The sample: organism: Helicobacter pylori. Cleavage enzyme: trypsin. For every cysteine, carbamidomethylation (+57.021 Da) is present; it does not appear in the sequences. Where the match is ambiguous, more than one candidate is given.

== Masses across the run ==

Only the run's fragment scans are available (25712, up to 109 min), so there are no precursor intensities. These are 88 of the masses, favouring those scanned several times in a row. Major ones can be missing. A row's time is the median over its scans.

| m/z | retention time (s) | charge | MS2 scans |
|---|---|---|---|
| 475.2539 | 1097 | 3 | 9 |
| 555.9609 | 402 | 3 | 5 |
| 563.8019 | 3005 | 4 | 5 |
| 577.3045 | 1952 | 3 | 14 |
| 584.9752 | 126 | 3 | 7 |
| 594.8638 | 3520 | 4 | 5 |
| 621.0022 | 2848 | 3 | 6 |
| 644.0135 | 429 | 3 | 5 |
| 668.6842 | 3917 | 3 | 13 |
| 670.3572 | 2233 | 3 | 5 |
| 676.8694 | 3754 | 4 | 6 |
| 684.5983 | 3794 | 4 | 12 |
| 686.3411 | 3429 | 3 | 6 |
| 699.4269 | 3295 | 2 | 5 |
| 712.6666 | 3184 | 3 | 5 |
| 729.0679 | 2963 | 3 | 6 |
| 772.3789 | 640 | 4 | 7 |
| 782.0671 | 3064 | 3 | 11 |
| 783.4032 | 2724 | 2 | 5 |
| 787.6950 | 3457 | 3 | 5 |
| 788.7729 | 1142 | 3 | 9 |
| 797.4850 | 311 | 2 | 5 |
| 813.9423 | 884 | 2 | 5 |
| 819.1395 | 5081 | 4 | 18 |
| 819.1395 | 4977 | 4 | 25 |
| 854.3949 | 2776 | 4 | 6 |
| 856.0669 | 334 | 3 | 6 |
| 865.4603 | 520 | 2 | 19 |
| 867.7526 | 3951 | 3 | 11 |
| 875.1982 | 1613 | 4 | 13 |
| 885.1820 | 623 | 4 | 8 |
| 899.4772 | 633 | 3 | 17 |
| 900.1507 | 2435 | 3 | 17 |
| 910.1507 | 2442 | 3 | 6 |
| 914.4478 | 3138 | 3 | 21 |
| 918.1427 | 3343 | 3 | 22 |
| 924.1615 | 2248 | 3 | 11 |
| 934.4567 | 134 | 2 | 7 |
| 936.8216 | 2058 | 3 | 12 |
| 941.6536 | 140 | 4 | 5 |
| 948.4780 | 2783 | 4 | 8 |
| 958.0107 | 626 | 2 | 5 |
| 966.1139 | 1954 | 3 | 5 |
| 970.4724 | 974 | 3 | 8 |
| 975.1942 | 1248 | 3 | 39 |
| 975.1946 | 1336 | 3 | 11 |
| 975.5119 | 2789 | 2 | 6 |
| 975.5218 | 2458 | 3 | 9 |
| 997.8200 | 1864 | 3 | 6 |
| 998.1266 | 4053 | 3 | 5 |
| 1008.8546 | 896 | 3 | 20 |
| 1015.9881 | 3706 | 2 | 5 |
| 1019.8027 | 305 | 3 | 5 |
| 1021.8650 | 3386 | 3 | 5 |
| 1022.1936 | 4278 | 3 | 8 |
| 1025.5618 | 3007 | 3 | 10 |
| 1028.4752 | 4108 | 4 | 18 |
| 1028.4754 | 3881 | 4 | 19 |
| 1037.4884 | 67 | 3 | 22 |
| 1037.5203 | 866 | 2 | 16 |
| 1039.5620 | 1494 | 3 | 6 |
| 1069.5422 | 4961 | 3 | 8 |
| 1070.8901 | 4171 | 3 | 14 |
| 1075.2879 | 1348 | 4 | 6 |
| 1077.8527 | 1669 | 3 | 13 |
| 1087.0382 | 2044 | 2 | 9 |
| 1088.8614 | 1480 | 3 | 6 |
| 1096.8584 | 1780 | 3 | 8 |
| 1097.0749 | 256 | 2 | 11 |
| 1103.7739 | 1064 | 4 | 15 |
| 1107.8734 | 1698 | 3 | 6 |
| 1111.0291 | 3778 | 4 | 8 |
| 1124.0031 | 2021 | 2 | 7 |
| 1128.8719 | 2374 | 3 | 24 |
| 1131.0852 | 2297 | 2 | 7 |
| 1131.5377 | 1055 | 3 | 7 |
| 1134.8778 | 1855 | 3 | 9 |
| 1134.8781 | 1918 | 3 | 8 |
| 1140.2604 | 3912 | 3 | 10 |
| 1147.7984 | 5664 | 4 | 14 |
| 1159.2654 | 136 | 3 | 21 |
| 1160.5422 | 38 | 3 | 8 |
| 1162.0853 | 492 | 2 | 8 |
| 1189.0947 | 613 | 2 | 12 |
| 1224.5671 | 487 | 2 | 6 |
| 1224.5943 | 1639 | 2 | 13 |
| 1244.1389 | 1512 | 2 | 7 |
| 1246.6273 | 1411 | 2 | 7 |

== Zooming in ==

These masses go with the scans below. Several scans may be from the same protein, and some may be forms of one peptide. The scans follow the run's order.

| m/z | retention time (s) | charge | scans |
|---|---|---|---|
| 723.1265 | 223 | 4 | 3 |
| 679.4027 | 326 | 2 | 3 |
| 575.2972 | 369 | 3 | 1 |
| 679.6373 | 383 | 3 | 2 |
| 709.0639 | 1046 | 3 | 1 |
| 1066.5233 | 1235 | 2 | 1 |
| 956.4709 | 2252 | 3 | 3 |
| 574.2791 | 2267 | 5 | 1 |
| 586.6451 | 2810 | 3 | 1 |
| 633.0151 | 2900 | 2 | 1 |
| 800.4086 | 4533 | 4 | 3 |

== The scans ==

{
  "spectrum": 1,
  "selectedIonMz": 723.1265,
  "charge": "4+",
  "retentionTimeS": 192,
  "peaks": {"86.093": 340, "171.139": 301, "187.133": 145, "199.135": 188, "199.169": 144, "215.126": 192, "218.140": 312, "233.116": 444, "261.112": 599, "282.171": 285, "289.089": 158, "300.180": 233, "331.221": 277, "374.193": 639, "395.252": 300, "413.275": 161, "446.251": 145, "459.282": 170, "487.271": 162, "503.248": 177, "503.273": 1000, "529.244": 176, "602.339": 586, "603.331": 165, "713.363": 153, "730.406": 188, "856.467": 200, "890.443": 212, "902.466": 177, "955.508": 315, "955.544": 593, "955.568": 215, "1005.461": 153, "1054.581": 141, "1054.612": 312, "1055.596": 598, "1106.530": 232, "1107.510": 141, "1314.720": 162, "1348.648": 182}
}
Best candidate: VVTLIGKDEVPYLILETDCQVGDIAK as its M+1 isotope
Confidence: 0.90
Protein: Uncharacterized protein (HG562_05715, A0AAE7TRD6)
Annotated peaks:
| m/z | ion |
|---|---|
| 446.251 | y4+ |
| 503.273 | y5+ |
| 602.339 | y6+ |
| 730.406 | y7+ |
| 890.443 | y8+ |
| 1005.461 | y9+ |
| 503.248 | y9++ |
| 1106.530 | y10+ |
| 1348.648 | y12+ |
| 300.180 | b3+ |
| 413.275 | b4+ |
| 955.544 | b9+ |
| 1054.612 | b10+ |
| 1314.720 | b12+ |
| 215.126 | y4-NH3++ |
| 713.363 | y7-NH3+ |
| 282.171 | b3-H2O+ |
| 395.252 | b4-H2O+ |

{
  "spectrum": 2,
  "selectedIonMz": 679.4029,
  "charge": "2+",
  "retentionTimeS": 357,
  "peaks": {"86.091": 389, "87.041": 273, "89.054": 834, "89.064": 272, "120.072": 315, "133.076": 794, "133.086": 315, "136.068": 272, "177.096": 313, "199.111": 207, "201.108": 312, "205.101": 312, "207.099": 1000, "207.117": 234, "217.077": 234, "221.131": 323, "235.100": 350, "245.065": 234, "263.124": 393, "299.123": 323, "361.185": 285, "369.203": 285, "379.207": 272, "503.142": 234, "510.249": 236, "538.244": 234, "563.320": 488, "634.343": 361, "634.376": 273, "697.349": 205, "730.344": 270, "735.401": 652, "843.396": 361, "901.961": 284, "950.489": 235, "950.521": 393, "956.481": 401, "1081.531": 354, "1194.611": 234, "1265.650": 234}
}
Best candidate: unknown

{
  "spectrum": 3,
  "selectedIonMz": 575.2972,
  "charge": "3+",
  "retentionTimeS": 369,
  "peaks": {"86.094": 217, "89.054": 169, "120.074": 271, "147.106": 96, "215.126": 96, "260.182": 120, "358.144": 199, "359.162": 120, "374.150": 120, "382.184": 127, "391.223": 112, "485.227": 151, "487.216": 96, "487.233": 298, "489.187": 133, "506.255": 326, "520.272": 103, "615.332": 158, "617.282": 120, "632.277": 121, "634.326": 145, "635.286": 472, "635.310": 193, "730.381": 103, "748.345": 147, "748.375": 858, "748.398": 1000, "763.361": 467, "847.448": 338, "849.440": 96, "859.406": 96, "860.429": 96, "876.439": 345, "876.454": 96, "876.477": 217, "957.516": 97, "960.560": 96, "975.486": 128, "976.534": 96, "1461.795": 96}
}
Best candidate: FNKPFELVLEDMLK as its M+1 isotope
Confidence: 0.90
Protein: Aminodeoxyfutalosine synthase (mqnE, A0AAE7TSM8)
Annotated peaks:
| m/z | ion |
|---|---|
| 147.106 | y1+ |
| 391.223 | y3+ |
| 506.255 | y4+ |
| 635.310 | y5+ |
| 748.398 | y6+ |
| 847.448 | y7+ |
| 960.560 | y8+ |
| 1461.795 | y12+ |
| 634.326 | b5+ |
| 763.361 | b6+ |
| 382.184 | b6++ |
| 876.454 | b7+ |
| 975.486 | b8+ |
| 617.282 | y5-H2O+ |
| 730.381 | y6-H2O+ |
| 859.406 | b7-NH3+ |
| 957.516 | b8-H2O+ |
| 489.187 | int(LEDM) |
| 86.094 | immonium L/I |

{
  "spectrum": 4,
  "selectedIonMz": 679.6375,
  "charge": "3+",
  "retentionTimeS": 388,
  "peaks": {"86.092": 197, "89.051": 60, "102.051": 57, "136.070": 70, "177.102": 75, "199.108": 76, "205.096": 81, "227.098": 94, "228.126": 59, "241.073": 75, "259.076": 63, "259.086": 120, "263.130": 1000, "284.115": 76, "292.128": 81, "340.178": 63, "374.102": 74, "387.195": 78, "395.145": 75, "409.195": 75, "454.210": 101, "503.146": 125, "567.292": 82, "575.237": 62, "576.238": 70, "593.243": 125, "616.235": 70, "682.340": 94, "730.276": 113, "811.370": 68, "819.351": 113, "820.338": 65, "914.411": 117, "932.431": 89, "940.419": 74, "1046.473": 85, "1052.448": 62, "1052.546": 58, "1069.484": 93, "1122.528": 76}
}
Best candidate: YQN[Deamidated]SVPEINIDEEEIPF
Confidence: 0.80
Protein: Single-stranded DNA-binding protein (ssb, O25841), if the peptide is right
Annotated peaks:
| m/z | ion |
|---|---|
| 292.128 | b2+ |
| 593.243 | b5+ |
| 819.351 | b7+ |
| 932.431 | b8+ |
| 1046.473 | b9+ |
| 575.237 | b5-H2O+ |
| 914.411 | b8-H2O+ |
| 199.108 | int(PE-CO) |
| 227.098 | int(PE) |
| 259.086 | int(EE) |
| 682.340 | int(PEINID) |

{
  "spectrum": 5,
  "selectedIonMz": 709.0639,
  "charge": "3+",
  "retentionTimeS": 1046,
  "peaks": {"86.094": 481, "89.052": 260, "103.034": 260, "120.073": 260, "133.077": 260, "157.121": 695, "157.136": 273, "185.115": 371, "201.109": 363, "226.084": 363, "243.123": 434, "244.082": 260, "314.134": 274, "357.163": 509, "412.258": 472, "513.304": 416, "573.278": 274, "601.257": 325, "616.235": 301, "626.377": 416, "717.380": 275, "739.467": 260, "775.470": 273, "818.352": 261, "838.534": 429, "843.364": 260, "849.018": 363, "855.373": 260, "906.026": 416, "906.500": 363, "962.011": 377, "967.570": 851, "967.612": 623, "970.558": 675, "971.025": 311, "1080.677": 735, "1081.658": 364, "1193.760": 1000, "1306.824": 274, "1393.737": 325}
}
Best candidate: ALENFNELLIEVILTHKK as its M+1 isotope
Confidence: 0.98
Protein: Formyltetrahydrofolate deformylase (purU, A0A238GWF1)
Annotated peaks:
| m/z | ion |
|---|---|
| 412.258 | y3+ |
| 513.304 | y4+ |
| 626.377 | y5+ |
| 739.467 | y6+ |
| 838.534 | y7+ |
| 967.612 | y8+ |
| 1080.677 | y9+ |
| 1193.760 | y10+ |
| 1306.824 | y11+ |
| 775.470 | y13++ |
| 849.018 | y14++ |
| 906.026 | y15++ |
| 970.558 | y16++ |
| 818.352 | b7+ |
| 962.011 | y16-NH3++ |
| 157.136 | a2+ |
| 86.094 | immonium L/I |

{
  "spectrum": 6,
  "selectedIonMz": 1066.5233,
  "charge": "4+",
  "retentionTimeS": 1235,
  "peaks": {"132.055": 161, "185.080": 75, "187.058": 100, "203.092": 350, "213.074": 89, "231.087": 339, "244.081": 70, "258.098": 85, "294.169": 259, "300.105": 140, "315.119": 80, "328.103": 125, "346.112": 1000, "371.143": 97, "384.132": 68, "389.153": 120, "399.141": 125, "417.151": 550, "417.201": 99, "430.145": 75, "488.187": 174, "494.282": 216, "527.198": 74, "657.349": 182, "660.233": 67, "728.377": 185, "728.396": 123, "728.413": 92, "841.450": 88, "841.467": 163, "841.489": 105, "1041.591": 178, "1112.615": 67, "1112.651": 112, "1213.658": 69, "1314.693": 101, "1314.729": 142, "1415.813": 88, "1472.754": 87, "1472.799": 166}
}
Best candidate: not identified

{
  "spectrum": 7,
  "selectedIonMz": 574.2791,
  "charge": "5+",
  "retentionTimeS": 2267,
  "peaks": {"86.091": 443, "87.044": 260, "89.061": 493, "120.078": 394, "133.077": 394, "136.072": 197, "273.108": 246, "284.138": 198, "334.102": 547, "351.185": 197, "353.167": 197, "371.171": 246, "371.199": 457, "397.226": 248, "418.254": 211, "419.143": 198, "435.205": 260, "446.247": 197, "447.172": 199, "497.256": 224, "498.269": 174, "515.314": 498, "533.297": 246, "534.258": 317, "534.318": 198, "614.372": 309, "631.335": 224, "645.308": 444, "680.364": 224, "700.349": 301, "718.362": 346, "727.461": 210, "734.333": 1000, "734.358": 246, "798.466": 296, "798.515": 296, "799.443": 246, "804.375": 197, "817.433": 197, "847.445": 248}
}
Best candidate: LPSVSFSVISMDLPFSQGQICGAEGIK
Confidence: 0.60
Protein: Thiol peroxidase (tpx, O25151), if the peptide is right
Annotated peaks:
| m/z | ion |
|---|---|
| 446.247 | y4+ |
| 734.358 | y7+ |
| 847.445 | y8+ |
| 397.226 | b4+ |
| 631.335 | b6+ |
| 718.362 | b7+ |
| 817.433 | b8+ |
| 700.349 | b7-H2O+ |
| 799.443 | b8-H2O+ |
| 120.078 | immonium F |

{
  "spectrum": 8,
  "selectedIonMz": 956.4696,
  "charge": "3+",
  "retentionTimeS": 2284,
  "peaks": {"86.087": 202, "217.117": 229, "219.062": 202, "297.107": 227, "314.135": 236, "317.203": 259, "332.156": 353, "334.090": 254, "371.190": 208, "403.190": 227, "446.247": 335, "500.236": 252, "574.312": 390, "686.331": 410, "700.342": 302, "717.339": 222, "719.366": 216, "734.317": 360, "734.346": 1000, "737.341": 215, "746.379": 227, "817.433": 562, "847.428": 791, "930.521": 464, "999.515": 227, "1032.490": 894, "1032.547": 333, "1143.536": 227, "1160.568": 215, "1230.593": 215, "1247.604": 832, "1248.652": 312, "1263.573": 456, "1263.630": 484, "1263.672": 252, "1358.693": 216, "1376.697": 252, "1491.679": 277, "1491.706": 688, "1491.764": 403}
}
Best candidate: LPSVSFSVISMDLPFSQGQICGAEGIK
Confidence: 0.90
Protein: Thiol peroxidase (tpx, O25151)
Annotated peaks:
| m/z | ion |
|---|---|
| 446.247 | y4+ |
| 574.312 | y6+ |
| 734.346 | y7+ |
| 847.428 | y8+ |
| 1032.490 | y10+ |
| 1160.568 | y11+ |
| 1247.604 | y12+ |
| 1491.706 | y14+ |
| 746.379 | y14++ |
| 817.433 | b8+ |
| 930.521 | b9+ |
| 1263.630 | b12+ |
| 1376.697 | b13+ |
| 1143.536 | y11-NH3+ |
| 1230.593 | y12-NH3+ |
| 737.341 | y14-H2O++ |
| 700.342 | b7-H2O+ |
| 999.515 | b10-H2O+ |
| 1358.693 | b13-H2O+ |
| 332.156 | int(ISM) |
| 371.190 | int(PSVS) |

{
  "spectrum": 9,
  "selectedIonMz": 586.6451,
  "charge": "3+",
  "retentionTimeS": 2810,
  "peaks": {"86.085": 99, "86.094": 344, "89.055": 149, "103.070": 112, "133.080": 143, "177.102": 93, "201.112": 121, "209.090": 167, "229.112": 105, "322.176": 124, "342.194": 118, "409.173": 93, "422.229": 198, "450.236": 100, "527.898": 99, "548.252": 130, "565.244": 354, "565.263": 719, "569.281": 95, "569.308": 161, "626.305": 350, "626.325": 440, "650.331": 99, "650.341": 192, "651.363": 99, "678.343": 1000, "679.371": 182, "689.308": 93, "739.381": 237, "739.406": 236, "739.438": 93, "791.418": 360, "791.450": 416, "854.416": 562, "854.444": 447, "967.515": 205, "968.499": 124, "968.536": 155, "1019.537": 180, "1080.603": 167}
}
Best candidate: HALQDIILDIGFGFAK
Confidence: 0.99
Protein: dihydropteroate synthase (folP, A0AAE7P5U1)
Annotated peaks:
| m/z | ion |
|---|---|
| 422.229 | y4+ |
| 569.308 | y5+ |
| 626.325 | y6+ |
| 739.406 | y7+ |
| 854.444 | y8+ |
| 967.515 | y9+ |
| 1080.603 | y10+ |
| 322.176 | b3+ |
| 450.236 | b4+ |
| 565.263 | b5+ |
| 678.343 | b6+ |
| 791.450 | b7+ |
| 1019.537 | b9+ |
| 548.252 | b5-NH3+ |
| 229.112 | int(DI) |
| 342.194 | int(DII) |
| 86.094 | immonium L/I |

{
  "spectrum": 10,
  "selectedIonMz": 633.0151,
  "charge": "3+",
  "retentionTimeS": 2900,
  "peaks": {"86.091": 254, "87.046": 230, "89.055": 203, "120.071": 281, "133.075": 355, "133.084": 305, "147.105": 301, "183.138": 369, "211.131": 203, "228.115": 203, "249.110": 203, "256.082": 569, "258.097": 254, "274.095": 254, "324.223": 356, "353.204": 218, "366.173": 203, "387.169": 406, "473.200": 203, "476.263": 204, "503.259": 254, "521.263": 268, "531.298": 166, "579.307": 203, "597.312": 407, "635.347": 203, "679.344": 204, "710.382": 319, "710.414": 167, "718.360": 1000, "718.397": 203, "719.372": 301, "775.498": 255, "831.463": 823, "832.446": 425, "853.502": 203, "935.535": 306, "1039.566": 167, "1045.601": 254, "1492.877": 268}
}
Best candidate: N[Deamidated]SALPILAATLLSQQEVK
Confidence: 0.90
Protein: a variant or close relative of UDP-N-acetylglucosamine 1-carboxyvinyltransferase (murA, P56189)
Annotated peaks:
| m/z | ion |
|---|---|
| 718.360 | y6+ |
| 831.463 | y7+ |
| 1045.601 | y9+ |
| 274.095 | b3+ |
| 597.312 | b6+ |
| 710.414 | b7+ |
| 1492.877 | y14-H2O+ |
| 256.082 | b3-H2O+ |
| 579.307 | b6-H2O+ |
| 935.535 | b10-H2O+ |
| 324.223 | int(LPI) |
| 473.200 | int(SQQE) |
| 719.372 | y6+ isotope |

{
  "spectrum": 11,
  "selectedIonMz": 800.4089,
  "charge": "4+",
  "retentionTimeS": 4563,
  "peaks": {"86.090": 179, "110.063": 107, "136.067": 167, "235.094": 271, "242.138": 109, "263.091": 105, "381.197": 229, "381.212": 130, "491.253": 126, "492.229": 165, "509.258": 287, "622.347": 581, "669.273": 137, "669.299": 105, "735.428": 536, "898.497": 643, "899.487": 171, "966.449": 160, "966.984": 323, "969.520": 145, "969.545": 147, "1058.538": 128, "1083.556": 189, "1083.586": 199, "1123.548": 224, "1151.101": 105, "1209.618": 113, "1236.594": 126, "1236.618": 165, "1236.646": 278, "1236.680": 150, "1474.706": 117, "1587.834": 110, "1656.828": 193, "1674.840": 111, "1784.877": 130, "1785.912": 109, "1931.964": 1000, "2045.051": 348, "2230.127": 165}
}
Best candidate: DFSYRPPFIIHTLSQELANAYLLQYAK
Confidence: 0.99
Protein: Response regulator (EC547_02160, A0AB37V143)
Annotated peaks:
| m/z | ion |
|---|---|
| 381.212 | y3+ |
| 509.258 | y4+ |
| 622.347 | y5+ |
| 735.428 | y6+ |
| 898.497 | y7+ |
| 969.545 | y8+ |
| 1083.586 | y9+ |
| 669.299 | b5+ |
| 1123.548 | b9+ |
| 1236.646 | b10+ |
| 1474.706 | b12+ |
| 1587.834 | b13+ |
| 1674.840 | b14+ |
| 1931.964 | b16+ |
| 966.449 | b16++ |
| 2045.051 | b17+ |
| 1058.538 | b18++ |
| 2230.127 | b19+ |
| 1151.101 | b20++ |
| 491.253 | y4-H2O+ |
| 492.229 | y4-NH3+ |
| 1656.828 | b14-H2O+ |
| 1784.877 | b15-H2O+ |
| 1785.912 | b15-NH3+ |
| 899.487 | y7+ isotope |

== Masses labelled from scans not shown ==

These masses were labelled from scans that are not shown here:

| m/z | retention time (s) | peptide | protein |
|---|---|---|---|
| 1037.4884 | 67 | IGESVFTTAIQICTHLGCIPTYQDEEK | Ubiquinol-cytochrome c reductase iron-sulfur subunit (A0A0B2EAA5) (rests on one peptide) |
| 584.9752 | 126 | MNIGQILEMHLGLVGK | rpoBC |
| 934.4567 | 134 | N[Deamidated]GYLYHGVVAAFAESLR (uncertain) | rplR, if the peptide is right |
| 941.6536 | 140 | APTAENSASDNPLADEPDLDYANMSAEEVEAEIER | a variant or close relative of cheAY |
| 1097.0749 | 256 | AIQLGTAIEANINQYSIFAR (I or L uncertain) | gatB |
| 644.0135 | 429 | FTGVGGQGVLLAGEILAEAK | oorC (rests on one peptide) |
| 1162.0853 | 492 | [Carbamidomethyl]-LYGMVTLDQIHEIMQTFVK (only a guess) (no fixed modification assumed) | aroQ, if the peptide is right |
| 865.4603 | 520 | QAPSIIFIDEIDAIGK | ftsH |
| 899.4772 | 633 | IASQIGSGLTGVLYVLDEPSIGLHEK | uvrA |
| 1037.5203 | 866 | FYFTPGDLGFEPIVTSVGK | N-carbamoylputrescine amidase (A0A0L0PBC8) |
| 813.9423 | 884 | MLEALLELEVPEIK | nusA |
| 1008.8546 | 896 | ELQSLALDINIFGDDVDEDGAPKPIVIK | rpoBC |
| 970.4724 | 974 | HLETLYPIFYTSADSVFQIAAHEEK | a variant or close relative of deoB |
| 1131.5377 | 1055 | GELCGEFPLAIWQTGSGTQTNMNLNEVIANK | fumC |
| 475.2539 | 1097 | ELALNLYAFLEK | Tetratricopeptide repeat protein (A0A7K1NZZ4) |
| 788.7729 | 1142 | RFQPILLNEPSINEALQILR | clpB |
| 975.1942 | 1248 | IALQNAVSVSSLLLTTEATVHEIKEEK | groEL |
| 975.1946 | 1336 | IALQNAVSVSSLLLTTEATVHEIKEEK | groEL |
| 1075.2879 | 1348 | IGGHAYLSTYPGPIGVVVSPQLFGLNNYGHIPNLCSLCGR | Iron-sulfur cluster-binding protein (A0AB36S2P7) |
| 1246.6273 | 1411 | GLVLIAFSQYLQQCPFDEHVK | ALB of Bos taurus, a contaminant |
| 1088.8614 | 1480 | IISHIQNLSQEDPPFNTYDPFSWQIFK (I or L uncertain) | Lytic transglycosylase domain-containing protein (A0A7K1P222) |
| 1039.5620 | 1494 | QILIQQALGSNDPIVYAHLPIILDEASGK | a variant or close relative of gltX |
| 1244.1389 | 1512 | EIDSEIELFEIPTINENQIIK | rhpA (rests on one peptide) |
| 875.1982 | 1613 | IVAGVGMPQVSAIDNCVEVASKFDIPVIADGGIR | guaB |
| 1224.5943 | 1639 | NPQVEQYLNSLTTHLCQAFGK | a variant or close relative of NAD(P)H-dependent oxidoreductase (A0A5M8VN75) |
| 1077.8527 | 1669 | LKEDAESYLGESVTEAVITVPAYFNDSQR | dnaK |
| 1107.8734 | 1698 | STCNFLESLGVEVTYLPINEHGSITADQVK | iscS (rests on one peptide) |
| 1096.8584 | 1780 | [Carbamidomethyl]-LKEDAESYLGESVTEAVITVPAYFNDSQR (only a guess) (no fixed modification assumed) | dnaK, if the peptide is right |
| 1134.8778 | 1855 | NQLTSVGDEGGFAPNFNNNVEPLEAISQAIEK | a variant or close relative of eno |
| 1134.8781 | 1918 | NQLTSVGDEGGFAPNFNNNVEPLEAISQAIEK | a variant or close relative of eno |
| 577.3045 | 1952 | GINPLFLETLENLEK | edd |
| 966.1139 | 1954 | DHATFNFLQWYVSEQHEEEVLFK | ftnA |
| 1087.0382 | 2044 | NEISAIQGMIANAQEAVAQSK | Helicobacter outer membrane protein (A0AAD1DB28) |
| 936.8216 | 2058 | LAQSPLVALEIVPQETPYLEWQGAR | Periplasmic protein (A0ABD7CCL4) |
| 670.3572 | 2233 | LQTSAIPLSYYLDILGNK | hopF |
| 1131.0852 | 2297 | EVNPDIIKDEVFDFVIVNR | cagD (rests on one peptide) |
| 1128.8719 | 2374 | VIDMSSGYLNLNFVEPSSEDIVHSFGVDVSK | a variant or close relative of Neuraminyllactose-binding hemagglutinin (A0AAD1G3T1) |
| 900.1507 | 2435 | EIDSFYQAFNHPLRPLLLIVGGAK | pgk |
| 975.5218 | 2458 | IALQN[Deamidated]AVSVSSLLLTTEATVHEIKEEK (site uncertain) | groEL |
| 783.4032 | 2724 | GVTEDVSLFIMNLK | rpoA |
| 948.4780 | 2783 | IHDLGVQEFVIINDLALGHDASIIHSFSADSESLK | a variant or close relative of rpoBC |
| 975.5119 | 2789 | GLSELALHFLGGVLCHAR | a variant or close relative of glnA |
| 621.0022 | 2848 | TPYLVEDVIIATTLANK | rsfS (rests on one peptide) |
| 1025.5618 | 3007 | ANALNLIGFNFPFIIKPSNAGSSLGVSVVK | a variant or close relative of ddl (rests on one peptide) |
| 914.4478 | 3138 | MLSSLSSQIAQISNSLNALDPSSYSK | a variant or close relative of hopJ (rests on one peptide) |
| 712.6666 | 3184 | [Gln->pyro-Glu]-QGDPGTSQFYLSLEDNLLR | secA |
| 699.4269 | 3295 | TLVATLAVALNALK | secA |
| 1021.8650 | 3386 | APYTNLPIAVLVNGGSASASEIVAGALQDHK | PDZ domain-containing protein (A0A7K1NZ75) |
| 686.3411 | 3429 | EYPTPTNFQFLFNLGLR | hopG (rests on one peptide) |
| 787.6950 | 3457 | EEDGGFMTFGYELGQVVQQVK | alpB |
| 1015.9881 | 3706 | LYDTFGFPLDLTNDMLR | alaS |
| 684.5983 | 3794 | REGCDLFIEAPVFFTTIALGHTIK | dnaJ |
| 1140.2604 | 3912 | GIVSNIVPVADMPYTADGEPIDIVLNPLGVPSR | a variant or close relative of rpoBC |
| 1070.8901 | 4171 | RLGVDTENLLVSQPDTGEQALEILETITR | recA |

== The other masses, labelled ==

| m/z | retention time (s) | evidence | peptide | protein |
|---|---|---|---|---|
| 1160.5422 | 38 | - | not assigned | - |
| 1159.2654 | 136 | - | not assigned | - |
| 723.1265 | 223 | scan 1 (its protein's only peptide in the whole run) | VVTLIGKDEVPYLILETDCQVGDIAK as its M+1 isotope | Uncharacterized protein (A0AAE7TRD6) (rests on one peptide) |
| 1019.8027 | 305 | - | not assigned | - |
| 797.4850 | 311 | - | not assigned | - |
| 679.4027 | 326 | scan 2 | not assigned | - |
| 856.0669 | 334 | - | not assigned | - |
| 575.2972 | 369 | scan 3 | FNKPFELVLEDMLK as its M+1 isotope | mqnE |
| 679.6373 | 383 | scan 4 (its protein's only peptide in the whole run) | YQN[Deamidated]SVPEINIDEEEIPF (uncertain) | ssb, if the peptide is right (rests on one peptide) |
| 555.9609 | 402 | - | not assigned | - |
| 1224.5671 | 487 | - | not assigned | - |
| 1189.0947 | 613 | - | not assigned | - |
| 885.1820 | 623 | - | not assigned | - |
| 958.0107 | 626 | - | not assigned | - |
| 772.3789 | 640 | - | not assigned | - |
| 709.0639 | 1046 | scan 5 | ALENFNELLIEVILTHKK as its M+1 isotope | purU |
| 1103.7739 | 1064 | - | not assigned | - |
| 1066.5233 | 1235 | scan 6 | not assigned | - |
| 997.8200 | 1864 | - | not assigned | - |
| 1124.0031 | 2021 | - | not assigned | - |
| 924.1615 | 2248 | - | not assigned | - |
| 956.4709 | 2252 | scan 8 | LPSVSFSVISMDLPFSQGQICGAEGIK | tpx |
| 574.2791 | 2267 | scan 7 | LPSVSFSVISMDLPFSQGQICGAEGIK (uncertain) | tpx, if the peptide is right |
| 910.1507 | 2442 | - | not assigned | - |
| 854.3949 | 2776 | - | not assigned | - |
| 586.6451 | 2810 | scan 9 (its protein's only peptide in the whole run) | HALQDIILDIGFGFAK | folP (rests on one peptide) |
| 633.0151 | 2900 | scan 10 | N[Deamidated]SALPILAATLLSQQEVK | a variant or close relative of murA |
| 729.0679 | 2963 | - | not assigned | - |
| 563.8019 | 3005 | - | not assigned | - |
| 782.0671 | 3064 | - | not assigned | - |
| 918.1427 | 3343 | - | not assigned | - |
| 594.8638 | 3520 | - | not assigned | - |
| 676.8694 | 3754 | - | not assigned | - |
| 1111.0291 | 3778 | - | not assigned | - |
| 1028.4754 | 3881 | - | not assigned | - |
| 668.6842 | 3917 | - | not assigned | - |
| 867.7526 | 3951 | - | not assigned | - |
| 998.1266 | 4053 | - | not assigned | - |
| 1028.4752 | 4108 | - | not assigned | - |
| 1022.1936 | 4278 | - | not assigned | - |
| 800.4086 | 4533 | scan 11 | DFSYRPPFIIHTLSQELANAYLLQYAK | Response regulator (A0AB37V143) |
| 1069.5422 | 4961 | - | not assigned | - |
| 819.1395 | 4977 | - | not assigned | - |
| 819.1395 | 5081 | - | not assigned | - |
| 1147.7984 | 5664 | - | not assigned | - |